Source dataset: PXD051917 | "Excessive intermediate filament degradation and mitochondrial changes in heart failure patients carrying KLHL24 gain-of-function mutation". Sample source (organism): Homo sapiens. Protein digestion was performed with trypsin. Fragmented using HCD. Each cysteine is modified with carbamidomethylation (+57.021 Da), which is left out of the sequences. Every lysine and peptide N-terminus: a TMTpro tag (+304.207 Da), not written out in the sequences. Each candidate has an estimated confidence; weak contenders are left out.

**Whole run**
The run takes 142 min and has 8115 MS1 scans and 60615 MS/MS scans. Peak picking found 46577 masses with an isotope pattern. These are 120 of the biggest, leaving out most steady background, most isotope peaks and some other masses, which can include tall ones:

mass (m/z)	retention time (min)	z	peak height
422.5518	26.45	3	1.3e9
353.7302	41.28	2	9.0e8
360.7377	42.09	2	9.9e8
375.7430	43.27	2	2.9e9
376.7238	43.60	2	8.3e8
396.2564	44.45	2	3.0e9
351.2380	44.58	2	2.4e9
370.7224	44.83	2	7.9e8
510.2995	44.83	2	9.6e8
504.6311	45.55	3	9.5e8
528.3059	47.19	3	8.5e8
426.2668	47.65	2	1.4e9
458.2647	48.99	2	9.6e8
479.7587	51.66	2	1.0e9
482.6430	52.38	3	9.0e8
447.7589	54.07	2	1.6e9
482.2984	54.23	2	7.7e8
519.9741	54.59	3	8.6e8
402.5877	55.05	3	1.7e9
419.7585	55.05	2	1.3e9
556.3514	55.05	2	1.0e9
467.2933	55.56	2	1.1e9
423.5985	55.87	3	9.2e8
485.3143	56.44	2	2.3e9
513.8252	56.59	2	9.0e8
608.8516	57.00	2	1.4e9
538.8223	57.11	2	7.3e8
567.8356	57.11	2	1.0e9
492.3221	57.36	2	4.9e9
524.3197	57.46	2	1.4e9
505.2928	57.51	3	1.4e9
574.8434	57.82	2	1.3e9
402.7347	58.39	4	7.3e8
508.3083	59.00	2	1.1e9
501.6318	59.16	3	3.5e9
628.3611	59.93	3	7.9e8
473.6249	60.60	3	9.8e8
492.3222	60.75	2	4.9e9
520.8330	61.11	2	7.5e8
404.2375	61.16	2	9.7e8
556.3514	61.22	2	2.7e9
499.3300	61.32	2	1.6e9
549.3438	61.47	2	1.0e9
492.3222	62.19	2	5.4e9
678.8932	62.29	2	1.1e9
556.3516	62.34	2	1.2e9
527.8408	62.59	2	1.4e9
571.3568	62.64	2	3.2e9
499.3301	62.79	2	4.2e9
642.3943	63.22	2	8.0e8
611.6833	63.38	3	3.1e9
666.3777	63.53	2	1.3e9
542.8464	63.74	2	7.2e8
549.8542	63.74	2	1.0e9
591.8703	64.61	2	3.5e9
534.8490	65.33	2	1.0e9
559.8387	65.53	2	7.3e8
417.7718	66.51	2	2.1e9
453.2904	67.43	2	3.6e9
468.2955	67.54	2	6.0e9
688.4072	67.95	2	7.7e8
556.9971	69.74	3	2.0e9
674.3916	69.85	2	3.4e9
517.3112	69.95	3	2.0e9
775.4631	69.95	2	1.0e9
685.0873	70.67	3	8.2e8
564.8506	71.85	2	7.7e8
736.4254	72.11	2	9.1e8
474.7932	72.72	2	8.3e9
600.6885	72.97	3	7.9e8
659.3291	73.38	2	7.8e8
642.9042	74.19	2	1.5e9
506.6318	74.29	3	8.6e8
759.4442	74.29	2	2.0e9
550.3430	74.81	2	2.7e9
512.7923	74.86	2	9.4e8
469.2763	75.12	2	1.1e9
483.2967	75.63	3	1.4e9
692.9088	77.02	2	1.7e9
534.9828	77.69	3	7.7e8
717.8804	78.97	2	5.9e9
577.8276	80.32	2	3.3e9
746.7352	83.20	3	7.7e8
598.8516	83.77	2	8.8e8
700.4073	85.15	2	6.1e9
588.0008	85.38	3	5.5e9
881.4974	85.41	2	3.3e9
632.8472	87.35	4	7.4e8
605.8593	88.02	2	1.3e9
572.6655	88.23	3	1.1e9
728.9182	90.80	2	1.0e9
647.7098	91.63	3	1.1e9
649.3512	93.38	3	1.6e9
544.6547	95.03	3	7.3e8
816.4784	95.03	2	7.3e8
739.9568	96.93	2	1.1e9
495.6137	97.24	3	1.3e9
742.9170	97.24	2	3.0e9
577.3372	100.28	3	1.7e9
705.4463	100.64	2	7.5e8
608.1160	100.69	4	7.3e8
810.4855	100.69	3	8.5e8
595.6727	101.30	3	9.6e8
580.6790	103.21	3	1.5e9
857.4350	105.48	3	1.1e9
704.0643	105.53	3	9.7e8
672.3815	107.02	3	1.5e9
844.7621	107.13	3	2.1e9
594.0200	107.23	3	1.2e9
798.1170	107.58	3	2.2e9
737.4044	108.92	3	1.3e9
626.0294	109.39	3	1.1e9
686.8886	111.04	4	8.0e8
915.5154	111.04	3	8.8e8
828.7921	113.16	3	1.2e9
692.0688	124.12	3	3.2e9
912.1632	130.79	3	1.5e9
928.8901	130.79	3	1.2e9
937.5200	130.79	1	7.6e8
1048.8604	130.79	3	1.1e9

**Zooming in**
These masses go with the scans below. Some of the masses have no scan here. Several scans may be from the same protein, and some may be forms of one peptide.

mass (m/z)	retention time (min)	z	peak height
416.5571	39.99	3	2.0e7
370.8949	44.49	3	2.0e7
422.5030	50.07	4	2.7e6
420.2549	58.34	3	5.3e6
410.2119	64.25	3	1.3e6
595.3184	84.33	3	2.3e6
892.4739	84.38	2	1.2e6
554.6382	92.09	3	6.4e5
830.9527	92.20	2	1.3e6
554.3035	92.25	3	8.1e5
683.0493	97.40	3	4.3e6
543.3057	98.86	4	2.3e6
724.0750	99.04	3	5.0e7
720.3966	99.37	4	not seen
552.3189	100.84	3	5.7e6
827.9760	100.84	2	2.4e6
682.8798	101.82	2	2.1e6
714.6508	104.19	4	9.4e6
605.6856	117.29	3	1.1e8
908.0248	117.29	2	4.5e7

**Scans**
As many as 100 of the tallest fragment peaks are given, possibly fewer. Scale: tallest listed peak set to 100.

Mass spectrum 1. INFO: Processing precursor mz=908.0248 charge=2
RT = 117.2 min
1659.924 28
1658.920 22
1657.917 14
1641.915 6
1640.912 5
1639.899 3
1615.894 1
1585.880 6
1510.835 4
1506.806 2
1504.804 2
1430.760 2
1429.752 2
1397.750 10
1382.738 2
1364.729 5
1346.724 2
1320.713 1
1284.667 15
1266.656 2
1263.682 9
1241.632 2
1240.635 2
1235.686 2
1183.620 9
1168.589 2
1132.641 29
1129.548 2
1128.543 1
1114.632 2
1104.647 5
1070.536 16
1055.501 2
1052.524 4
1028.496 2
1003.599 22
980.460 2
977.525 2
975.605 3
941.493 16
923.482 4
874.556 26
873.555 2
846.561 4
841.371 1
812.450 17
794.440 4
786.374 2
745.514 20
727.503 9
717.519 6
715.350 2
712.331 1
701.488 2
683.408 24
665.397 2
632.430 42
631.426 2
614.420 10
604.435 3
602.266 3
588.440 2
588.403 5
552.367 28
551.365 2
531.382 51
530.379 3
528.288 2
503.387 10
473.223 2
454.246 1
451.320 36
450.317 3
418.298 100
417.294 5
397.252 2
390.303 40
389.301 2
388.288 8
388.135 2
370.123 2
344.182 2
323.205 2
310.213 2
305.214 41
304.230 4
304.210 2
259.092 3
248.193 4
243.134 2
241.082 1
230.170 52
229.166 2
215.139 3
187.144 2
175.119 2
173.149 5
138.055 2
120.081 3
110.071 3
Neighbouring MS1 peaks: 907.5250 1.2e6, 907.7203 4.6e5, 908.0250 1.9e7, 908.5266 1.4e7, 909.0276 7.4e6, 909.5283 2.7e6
Proposed peptide: LITLEEEMTK [99%]
Peaks accounted for:
187.14: internal IT-CO
215.14: internal IT
241.08: internal EE-H2O
243.13: internal LE
259.09: internal EE
305.21: tag ion
344.18: internal TLE
370.12: internal EEE-H2O
388.14: internal EEE
390.30: a1
418.30: b1
451.32: y1
473.22: internal TLEE
503.39: a2
531.38: b2
552.37: y2
604.44: a3
614.42: b3-H2O
632.43: b3
665.40: y3-H2O
683.41: y3
717.52: a4
727.50: b4-H2O
745.51: b4
794.44: y4-H2O
812.45: y4
846.56: a5
874.56: b5
923.48: y5-H2O
941.49: y5
975.61: a6
1003.60: b6
1052.52: y6-H2O
1070.54: y6
1104.65: a7
1114.63: b7-H2O
1132.64: b7
1183.62: y7
1235.69: a8
1263.68: b8
1266.66: y8-H2O
1284.67: y8
1346.72: b9-H2O
1364.73: b9
1397.75: y9

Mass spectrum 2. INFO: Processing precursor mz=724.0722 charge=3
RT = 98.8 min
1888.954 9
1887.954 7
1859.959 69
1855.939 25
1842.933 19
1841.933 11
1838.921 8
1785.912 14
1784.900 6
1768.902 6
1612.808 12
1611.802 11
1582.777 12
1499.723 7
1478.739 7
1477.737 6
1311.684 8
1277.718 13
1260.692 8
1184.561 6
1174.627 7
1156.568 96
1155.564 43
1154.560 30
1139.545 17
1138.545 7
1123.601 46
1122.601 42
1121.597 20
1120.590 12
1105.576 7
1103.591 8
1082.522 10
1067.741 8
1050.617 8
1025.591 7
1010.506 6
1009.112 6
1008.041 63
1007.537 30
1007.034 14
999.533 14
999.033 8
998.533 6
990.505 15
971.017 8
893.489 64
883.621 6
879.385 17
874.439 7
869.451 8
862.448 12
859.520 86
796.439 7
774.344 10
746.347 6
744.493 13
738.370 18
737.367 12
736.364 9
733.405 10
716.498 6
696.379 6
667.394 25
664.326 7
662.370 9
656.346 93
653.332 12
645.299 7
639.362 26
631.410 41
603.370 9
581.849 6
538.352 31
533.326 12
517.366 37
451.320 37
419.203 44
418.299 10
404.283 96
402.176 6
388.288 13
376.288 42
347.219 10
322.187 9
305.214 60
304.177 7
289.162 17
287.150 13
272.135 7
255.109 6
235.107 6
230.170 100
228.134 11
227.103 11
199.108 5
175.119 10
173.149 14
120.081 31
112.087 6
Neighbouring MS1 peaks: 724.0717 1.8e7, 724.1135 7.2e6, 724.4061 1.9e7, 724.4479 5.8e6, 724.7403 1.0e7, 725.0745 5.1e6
Proposed peptide: VINIDFRDPEESK [99%]
Peaks accounted for:
112.09: imm(R-NH3)
120.08: imm(F)
305.21: tag ion
376.29: a1
404.28: b1
419.20: internal DFR
451.32: y1
517.37: b2
538.35: y2
581.85: b7^2
631.41: b3
639.36: b8^2
656.35: y8^2
667.39: y3
716.50: a4
744.49: b4
796.44: y4
859.52: b5
893.49: y5
990.51: y6-H2O
1260.69: b8-NH3
1277.72: b8
1311.68: y8

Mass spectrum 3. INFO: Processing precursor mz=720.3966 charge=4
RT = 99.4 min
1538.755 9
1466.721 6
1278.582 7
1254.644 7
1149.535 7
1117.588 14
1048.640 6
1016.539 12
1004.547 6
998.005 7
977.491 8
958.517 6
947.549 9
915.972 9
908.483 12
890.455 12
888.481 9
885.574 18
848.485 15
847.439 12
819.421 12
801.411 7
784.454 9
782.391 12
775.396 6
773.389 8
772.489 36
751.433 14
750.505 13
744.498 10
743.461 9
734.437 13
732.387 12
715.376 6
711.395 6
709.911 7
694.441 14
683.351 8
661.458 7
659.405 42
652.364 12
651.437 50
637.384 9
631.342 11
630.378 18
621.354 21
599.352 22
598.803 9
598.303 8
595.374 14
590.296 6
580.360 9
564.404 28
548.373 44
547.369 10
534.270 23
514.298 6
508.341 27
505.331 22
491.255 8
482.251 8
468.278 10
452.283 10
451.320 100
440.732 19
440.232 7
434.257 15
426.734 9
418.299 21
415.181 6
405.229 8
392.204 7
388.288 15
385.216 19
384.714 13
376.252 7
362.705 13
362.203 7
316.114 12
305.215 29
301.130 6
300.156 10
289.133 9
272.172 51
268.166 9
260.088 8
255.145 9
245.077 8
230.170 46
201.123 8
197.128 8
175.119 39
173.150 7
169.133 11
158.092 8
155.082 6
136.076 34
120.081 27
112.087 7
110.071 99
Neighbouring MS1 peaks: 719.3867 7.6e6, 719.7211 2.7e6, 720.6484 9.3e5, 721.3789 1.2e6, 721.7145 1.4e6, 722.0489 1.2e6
Proposed peptide: LSPGIIYHCDLTKEELEPR [99%]
Peaks accounted for:
110.07: imm(H)
112.09: imm(R-NH3)
136.08: imm(Y)
158.09: y1-NH3
175.12: y1
255.15: y2-NH3
268.17: internal PGI
272.17: y2
305.22: tag ion
418.30: b1
505.33: b2
514.30: y4
659.41: b4
709.91: y9^2
744.50: a5
772.49: b5
847.44: y11^2
885.57: b6
915.97: y12^2
1048.64: b7

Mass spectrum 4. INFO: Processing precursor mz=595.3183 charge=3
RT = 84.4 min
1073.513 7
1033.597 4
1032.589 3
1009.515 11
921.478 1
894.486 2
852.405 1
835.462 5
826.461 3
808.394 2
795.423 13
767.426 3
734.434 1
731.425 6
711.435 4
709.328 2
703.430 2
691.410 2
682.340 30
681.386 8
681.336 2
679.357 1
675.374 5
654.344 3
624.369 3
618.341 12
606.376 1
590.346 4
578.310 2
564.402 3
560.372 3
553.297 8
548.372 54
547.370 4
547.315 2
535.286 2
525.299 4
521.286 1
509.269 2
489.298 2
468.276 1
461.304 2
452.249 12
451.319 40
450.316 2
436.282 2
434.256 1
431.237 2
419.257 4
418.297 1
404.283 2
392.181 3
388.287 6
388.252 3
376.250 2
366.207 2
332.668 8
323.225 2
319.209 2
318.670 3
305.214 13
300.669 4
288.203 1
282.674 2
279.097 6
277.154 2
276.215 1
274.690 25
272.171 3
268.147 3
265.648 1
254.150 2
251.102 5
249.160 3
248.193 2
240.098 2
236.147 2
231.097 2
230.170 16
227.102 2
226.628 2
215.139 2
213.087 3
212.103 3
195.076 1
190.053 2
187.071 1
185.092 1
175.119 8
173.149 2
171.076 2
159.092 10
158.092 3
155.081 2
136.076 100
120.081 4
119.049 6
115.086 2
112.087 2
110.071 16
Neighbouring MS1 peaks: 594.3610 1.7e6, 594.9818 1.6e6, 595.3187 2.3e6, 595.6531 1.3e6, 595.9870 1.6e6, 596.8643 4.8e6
Proposed peptide: M(ox)TELYDYPK [99%]
Peaks accounted for:
136.08: imm(Y)
213.09: internal TE-H2O
231.10: internal TE
249.16: internal LY-CO
251.10: internal YD-CO
274.69: y2^2
277.15: internal LY
279.10: internal YD
305.21: tag ion
392.18: internal LYD
451.32: y1
452.25: b1
489.30: b2-CH4SO
525.30: a2
535.29: b2-H2O
548.37: y2
553.30: b2
618.34: b3-CH4SO
654.34: a3
682.34: b3
711.44: y3
731.43: b4-CH4SO
767.43: a4
795.42: b4
826.46: y4
894.49: b5-CH4SO
1009.52: b6-CH4SO
1073.51: b6

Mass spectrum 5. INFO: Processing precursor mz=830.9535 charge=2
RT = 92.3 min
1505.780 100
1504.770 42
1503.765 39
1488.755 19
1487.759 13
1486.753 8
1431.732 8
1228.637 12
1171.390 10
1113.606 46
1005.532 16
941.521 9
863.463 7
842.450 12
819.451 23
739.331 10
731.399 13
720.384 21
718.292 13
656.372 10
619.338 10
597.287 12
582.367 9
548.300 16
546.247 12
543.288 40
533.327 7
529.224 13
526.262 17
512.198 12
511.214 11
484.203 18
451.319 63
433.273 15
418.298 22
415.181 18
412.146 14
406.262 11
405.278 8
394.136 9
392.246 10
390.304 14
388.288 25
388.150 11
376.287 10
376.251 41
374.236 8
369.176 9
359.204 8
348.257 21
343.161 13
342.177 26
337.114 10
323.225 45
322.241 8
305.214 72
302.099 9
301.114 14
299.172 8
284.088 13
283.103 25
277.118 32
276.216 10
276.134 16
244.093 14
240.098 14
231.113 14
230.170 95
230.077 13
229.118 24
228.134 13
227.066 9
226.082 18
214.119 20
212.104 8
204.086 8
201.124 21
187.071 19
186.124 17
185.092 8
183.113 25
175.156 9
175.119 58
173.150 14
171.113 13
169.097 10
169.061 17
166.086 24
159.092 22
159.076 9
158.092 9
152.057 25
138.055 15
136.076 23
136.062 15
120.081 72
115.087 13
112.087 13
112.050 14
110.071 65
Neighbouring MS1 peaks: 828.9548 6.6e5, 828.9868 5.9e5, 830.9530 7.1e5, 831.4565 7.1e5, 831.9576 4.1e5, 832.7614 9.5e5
Proposed peptide: QDATVWIPSPSR [99%]
Peaks accounted for:
112.09: imm(R-NH3)
158.09: y1-NH3
159.09: imm(W)
175.12: y1
305.21: tag ion
342.18: y3-NH3
359.20: y3
405.28: a1
433.27: b1
526.26: y5-NH3
543.29: y5
548.30: b2
619.34: b3
656.37: y6
720.38: b4
819.45: b5
842.45: y7
941.52: y8
1005.53: b6
1113.61: y10
1228.64: y11

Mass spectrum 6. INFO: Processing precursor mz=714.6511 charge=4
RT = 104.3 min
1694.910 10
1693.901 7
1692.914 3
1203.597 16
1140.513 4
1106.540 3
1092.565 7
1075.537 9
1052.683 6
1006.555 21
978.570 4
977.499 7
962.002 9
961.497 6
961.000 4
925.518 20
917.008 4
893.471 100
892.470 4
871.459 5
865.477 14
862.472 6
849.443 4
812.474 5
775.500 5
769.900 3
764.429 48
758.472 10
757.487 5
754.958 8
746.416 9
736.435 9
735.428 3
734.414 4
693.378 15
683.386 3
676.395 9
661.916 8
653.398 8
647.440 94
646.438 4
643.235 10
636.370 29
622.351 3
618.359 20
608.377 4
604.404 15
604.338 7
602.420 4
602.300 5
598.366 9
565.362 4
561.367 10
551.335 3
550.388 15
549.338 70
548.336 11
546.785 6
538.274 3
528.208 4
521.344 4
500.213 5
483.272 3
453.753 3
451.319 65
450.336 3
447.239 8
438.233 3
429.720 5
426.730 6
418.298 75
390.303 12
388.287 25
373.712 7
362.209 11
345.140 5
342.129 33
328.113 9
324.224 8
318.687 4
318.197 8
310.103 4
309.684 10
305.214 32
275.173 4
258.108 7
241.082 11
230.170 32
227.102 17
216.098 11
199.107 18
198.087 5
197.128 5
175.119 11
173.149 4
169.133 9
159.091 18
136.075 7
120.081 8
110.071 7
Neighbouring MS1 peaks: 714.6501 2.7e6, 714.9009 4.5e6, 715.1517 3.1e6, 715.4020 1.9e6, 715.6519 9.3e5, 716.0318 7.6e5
Proposed peptide: LMSQELPEDWDKQPVK [99%]
Peaks accounted for:
159.09: imm(W)
169.13: internal PV-CO
197.13: internal PV
198.09: internal SQ-H2O
199.11: internal PE-CO
216.10: internal SQ
227.10: internal PE
258.11: internal QE
305.21: tag ion
324.22: y3^2
342.13: internal PED
345.14: internal SQE
390.30: a1
418.30: b1
451.32: y1
521.34: a2
528.21: internal PEDW
548.34: internal DK
549.34: b2
550.39: y2
561.37: internal KQ
604.40: y5^2
608.38: a3
618.36: b3-H2O
636.37: b3
643.24: internal PEDWD
647.44: y3
653.40: y6-NH3^2
661.92: y6^2
676.40: internal DKQ
734.41: internal WDK
736.44: a4
746.42: b4-H2O
754.96: y7^2
757.49: y4-H2O
758.47: y4-NH3
764.43: b4
775.50: y4
812.47: y8^2
849.44: internal DWDK
862.47: internal WDKQ
865.48: a5
893.47: b5
917.01: y10-NH3^2
925.52: y10^2
1006.56: b6
1075.54: internal PEDWDK

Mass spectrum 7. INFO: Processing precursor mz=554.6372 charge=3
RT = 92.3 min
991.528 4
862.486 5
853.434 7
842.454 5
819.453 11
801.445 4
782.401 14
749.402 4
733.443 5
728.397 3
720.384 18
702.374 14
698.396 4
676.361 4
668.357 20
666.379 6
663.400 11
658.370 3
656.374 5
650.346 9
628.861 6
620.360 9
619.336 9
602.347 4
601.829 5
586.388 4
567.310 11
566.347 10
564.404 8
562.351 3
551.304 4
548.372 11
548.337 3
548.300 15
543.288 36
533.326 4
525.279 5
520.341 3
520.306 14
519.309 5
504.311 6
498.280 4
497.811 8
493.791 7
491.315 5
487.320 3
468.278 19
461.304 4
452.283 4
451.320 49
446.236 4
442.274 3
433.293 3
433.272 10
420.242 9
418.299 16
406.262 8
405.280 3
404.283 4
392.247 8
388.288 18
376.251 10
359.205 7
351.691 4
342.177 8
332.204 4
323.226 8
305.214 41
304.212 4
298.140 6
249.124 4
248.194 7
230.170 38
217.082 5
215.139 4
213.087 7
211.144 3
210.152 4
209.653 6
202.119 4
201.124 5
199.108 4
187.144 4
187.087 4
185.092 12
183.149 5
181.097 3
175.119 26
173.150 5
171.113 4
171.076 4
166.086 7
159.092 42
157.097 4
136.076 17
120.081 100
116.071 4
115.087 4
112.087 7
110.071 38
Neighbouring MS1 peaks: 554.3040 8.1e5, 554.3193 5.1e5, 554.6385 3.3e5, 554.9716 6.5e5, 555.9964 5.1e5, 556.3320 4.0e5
Proposed peptide: QDATVWIPSPSR with an M+1 precursor [99%]
Peaks accounted for:
112.09: imm(R-NH3)
159.09: imm(W)
175.12: y1
305.21: tag ion
342.18: y3-NH3
359.21: y3
405.28: a1
433.27: b1
446.24: y4
520.31: a2
525.28: y5-H2O
543.29: y5
548.30: b2
619.34: b3
656.37: y6
702.37: b4-H2O
720.38: b4
801.45: b5-H2O
819.45: b5
842.45: y7

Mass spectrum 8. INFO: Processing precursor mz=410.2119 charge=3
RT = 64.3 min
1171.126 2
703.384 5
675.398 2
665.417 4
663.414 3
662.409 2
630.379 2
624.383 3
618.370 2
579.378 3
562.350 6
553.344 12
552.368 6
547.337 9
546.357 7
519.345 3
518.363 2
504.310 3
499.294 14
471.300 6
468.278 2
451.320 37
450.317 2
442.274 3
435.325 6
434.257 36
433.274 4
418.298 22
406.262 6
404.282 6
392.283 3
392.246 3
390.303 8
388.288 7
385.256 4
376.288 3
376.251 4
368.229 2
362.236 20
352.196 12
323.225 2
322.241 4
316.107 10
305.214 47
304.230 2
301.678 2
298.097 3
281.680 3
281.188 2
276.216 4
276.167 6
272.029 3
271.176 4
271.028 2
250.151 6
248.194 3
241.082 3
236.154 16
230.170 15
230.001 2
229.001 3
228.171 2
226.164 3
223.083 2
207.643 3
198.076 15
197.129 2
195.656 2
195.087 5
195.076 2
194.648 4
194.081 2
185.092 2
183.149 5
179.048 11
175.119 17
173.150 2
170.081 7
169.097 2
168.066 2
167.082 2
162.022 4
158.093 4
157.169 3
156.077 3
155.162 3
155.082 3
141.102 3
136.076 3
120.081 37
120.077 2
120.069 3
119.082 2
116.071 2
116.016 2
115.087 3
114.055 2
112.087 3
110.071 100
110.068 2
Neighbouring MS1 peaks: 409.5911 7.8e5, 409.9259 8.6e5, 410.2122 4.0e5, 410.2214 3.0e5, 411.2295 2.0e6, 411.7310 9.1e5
Proposed peptide: GHFGPIHC [35%] / something unlisted [65%]
Peaks accounted for:
110.07: imm(H)
120.08: imm(F)
179.05: y1
250.15: b2^2
298.10: y2-H2O
305.21: tag ion
316.11: y2
352.20: b4^2
362.24: b1
471.30: a2
499.29: b2
618.37: a3
703.38: b4

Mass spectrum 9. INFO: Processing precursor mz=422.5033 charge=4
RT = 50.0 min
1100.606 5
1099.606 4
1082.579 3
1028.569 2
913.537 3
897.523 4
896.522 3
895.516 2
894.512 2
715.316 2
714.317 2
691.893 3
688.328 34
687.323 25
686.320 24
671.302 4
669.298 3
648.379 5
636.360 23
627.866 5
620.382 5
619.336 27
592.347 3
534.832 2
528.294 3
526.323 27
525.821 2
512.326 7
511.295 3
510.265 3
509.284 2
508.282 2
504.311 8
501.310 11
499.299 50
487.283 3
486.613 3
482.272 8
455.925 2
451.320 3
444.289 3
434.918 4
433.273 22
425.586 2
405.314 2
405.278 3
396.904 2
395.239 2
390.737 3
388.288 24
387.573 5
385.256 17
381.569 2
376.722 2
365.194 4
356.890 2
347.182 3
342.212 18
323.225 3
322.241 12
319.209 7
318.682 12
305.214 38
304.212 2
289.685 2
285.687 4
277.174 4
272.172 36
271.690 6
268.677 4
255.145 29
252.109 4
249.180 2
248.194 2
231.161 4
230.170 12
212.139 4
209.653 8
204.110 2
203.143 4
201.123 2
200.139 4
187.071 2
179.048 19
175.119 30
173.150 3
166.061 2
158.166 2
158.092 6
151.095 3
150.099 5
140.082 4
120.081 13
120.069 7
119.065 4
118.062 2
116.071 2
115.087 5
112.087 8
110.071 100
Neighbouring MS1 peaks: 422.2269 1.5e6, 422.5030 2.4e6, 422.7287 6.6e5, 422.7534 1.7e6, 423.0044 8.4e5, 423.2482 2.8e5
Proposed peptide: QADKHNIPR [99%]
Peaks accounted for:
110.07: imm(H)
112.09: imm(R-NH3)
158.09: y1-NH3
175.12: y1
187.07: internal AD
252.11: internal HN
255.15: y2-NH3
272.17: y2
305.21: tag ion
318.68: y5^2
356.89: y6^3
365.19: internal HNI
385.26: y3
396.90: b5^3
405.28: a1
433.27: b1
434.92: b6^3
482.27: y4-NH3
487.28: b2-NH3
499.30: y4
504.31: b2
526.32: b4^2
534.83: y6^2
592.35: y7^2
619.34: b3
627.87: y8^2
636.36: y5

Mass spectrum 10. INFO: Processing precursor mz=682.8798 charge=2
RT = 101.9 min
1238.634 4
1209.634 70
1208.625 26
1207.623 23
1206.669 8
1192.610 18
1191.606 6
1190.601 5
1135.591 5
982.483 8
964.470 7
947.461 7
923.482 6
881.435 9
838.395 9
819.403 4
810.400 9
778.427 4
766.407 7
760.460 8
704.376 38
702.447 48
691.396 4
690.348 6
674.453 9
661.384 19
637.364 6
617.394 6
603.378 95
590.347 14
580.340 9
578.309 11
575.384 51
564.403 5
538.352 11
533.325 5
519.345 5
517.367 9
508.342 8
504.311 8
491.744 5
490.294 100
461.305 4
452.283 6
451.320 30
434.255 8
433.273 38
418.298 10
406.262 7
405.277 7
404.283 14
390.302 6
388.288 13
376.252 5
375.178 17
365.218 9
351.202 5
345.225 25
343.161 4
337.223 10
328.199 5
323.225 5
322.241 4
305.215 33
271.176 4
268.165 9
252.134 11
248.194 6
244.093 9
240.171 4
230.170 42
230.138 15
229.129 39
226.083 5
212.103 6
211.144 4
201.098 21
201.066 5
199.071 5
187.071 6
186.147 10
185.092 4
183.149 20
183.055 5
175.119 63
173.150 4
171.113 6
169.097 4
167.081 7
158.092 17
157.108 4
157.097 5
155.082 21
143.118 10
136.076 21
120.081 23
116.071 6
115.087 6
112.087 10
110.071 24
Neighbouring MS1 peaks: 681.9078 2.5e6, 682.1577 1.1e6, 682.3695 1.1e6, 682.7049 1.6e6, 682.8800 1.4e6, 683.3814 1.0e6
Proposed peptide: IQDVMEGLR [90%]
Peaks accounted for:
112.09: imm(R-NH3)
157.11: y1-H2O
158.09: y1-NH3
175.12: y1
271.18: y2-NH3
305.22: tag ion
328.20: y3-NH3
345.23: y3
390.30: a1
418.30: b1
661.38: b3
704.38: y6
760.46: b4
819.40: y7
947.46: y8

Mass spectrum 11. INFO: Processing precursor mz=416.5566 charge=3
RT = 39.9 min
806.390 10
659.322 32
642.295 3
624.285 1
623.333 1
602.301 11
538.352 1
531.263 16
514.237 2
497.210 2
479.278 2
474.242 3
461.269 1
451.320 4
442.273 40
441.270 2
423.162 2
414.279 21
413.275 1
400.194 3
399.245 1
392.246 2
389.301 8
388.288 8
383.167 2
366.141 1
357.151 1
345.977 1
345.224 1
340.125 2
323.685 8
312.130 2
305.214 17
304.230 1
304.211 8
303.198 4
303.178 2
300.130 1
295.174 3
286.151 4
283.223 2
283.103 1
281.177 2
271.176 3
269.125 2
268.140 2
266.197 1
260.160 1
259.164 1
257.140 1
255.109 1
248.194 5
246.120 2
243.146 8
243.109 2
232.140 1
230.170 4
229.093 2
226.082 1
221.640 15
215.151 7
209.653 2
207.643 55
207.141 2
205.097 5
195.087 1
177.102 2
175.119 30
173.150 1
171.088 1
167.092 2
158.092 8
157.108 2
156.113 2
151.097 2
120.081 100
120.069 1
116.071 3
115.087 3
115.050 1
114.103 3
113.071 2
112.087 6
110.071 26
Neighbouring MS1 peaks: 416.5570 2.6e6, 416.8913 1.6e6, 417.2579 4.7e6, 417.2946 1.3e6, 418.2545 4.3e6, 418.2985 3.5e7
Proposed peptide: HFGAGGNQR [99%]
Peaks accounted for:
110.07: imm(H)
112.09: imm(R-NH3)
115.05: internal GG
120.08: imm(F)
157.11: y1-H2O
158.09: y1-NH3
175.12: y1
177.10: internal FG-CO
205.10: internal FG
221.64: b1^2
229.09: internal GGN
243.11: internal NQ
286.15: y2-NH3
295.17: b2^2
300.13: internal GNQ
303.18: y2
305.21: tag ion
323.69: b3^2
357.15: internal GGNQ
400.19: y3-NH3
414.28: a1
442.27: b1
474.24: y4
514.24: y5-NH3
531.26: y5
602.30: y6
642.30: y7-NH3
659.32: y7
806.39: y8

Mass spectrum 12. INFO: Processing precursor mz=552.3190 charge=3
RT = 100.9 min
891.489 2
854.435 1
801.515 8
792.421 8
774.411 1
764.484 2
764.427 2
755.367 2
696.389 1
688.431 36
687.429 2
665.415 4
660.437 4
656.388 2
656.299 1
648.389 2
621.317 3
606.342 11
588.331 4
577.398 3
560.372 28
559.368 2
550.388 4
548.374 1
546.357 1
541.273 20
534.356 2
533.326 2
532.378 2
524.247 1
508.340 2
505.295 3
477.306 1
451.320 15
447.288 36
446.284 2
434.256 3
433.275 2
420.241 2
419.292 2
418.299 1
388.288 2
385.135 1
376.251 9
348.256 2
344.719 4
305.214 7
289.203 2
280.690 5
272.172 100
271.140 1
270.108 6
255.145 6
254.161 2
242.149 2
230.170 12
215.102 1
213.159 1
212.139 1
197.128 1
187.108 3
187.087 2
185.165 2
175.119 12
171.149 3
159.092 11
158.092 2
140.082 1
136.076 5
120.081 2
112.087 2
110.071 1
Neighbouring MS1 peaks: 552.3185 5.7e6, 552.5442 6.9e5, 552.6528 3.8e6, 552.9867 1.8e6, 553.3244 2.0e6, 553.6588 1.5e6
Proposed peptide: AALQLVVDPGDPR [99%]
Peaks accounted for:
112.09: imm(R-NH3)
158.09: y1-NH3
175.12: y1
185.17: internal LV-CO
187.11: internal VD-CO
213.16: internal LV
215.10: internal VD
242.15: internal LQ
254.16: y2-H2O
255.15: y2-NH3
270.11: internal DPG
271.14: y5^2
272.17: y2
305.21: tag ion
348.26: a1
376.25: b1
385.14: internal DPGD
419.29: a2
447.29: b2
524.25: y5-NH3
532.38: a3
541.27: y5
560.37: b3
656.30: y6
660.44: a4
688.43: b4
755.37: y7
801.52: b5
854.44: y8
Likely also present: EATWVVDVK (3+), giving y1 451.32, b2 505.30, y2 550.39, b3 606.34, y3 665.42, y4 764.48, b4 792.42, b5 891.49

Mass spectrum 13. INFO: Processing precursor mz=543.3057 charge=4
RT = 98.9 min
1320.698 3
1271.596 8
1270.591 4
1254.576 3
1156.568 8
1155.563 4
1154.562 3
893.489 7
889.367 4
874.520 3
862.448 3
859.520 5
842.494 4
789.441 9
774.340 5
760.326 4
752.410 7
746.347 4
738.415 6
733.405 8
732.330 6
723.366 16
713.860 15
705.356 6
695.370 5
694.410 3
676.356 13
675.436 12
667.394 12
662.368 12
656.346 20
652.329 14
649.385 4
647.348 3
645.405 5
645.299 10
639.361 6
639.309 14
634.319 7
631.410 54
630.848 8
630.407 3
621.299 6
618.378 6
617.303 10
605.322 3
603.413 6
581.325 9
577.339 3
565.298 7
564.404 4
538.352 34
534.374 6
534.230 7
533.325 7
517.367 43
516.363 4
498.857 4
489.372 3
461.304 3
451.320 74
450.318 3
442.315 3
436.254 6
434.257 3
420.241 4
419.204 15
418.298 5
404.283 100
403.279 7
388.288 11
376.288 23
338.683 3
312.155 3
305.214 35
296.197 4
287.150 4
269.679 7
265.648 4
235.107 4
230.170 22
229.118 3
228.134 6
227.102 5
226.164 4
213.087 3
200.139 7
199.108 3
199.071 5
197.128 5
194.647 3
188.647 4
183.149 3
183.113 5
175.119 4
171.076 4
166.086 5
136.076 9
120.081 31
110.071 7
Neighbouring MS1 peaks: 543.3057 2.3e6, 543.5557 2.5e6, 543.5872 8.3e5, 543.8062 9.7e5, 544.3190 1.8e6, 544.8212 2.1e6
Same neutral mass as scan 2, at another charge and at about the same time. The peaks in common include scan 2's b3, b5, b8^2, y1, y2, y3, y5 and y8^2.
Proposed peptide: VINIDFRDPEESK [99%]
Peaks accounted for:
120.08: imm(F)
199.11: internal PE-CO
200.14: internal IN-CO
213.09: internal DP
226.16: y1^2
227.10: internal PE
228.13: internal IN
229.12: internal ID
269.68: y2^2
305.21: tag ion
376.29: a1
404.28: b1
419.20: internal DFR
451.32: y1
489.37: a2
517.37: b2
534.23: internal DFRD
538.35: y2
603.41: a3
630.85: b8-NH3^2
631.41: b3
639.36: b8^2
649.39: y3-H2O
656.35: y8^2
667.39: y3
713.86: y9^2
752.41: b10^2
842.49: b5-NH3
859.52: b5
893.49: y5

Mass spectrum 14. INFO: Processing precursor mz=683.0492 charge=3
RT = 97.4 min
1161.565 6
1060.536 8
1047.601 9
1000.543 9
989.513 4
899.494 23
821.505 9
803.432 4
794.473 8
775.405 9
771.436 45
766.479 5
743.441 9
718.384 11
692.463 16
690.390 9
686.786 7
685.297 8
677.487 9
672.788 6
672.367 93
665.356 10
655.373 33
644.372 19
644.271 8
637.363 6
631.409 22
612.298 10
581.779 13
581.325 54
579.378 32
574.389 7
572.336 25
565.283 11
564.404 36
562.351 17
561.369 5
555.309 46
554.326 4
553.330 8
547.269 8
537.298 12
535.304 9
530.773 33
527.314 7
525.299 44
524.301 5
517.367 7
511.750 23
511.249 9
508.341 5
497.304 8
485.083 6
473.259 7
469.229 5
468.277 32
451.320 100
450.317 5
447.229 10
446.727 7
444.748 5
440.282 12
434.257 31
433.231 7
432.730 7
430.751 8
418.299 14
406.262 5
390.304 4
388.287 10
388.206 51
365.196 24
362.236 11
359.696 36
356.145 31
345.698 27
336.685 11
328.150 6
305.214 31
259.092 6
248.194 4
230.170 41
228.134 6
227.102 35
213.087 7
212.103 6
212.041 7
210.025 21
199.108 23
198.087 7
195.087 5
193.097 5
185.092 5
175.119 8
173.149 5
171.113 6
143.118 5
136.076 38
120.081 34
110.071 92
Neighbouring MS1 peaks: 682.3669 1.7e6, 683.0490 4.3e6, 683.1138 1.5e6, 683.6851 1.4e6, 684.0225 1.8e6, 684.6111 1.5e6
Proposed peptide: GYFVQTPEELQK [99%]
Peaks accounted for:
120.08: imm(F)
136.08: imm(Y)
305.21: tag ion
328.15: internal TPE
356.15: internal PEE
362.24: b1
451.32: y1
469.23: internal PEEL
497.30: a2
524.30: y6^2
525.30: b2
561.37: y2-H2O
562.35: y2-NH3
579.38: y2
644.37: a3
672.37: b3
692.46: y3
743.44: a4
771.44: b4
821.51: y4
899.49: b5
1000.54: b6
1047.60: y6

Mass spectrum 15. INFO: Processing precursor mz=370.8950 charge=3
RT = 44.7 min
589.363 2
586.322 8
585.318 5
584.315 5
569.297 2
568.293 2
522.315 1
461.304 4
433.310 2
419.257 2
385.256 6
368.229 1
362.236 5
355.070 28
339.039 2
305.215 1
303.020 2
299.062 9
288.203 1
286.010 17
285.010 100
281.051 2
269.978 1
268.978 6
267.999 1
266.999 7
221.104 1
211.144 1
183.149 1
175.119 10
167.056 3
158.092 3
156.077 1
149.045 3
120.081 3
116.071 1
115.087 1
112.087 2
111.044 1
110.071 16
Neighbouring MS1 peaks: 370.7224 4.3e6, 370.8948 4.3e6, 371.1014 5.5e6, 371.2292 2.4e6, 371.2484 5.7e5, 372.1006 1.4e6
Proposed peptide: GVQHPLR [99%]
Peaks accounted for:
110.07: imm(H)
112.09: imm(R-NH3)
158.09: y1-NH3
175.12: y1
288.20: y2
305.22: tag ion
362.24: b1
368.23: y3-NH3
385.26: y3
433.31: a2
461.30: b2
522.32: y4
589.36: b3

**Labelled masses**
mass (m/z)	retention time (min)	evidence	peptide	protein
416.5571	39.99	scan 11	HFGAGGNQR	VPS35
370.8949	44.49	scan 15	GVQHPLR	VPS35
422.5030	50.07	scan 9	QADKHNIPR	GFM2
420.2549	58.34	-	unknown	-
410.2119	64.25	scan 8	GHFGPIHC (only a guess)	STRAP, if the peptide is right
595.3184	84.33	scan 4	M(ox)TELYDYPK	PREP
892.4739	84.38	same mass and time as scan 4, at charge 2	M(ox)TELYDYPK	PREP
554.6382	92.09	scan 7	QDATVWIPSPSR with an M+1 precursor	PLEKHA6
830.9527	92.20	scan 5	QDATVWIPSPSR	PLEKHA6
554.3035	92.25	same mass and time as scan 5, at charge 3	QDATVWIPSPSR	PLEKHA6
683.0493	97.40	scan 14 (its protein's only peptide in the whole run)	GYFVQTPEELQK	HACL1 (rests on one peptide)
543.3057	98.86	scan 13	VINIDFRDPEESK	PREP
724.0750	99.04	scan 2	VINIDFRDPEESK	PREP
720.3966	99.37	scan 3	LSPGIIYHCDLTKEELEPR	PREP
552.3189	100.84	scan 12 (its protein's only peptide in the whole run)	AALQLVVDPGDPR	PAK4 (rests on one peptide)
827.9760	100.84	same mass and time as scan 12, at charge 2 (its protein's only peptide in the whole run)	AALQLVVDPGDPR	PAK4 (rests on one peptide)
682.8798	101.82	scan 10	IQDVMEGLR	PLEKHA6
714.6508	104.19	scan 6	LMSQELPEDWDKQPVK	P4HB
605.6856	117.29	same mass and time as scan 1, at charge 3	LITLEEEMTK	P4HB
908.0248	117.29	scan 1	LITLEEEMTK	P4HB

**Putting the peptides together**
- Scans 1 and 6: 2 peptides of Protein disulfide-isomerase (P4HB, P07237). These scans cover residues 317-326 and 355-370 of its 508 residues.
- Scans 2, 3, 4 and 13: 3 peptides of Prolyl endopeptidase (PREP, P48147). These scans cover residues 67-75, 313-325 and 402-420 of its 710 residues.
- Scans 5, 7 and 10: 2 peptides of Pleckstrin homology domain-containing family A member 6 (PLEKHA6, Q9Y2H5). These scans cover residues 418-429 and 655-663 of its 1048 residues.
- Scans 11 and 15: 2 peptides of Vacuolar protein sorting-associated protein 35 (VPS35, Q96QK1). These scans cover residues 139-145 and 516-524 of its 796 residues.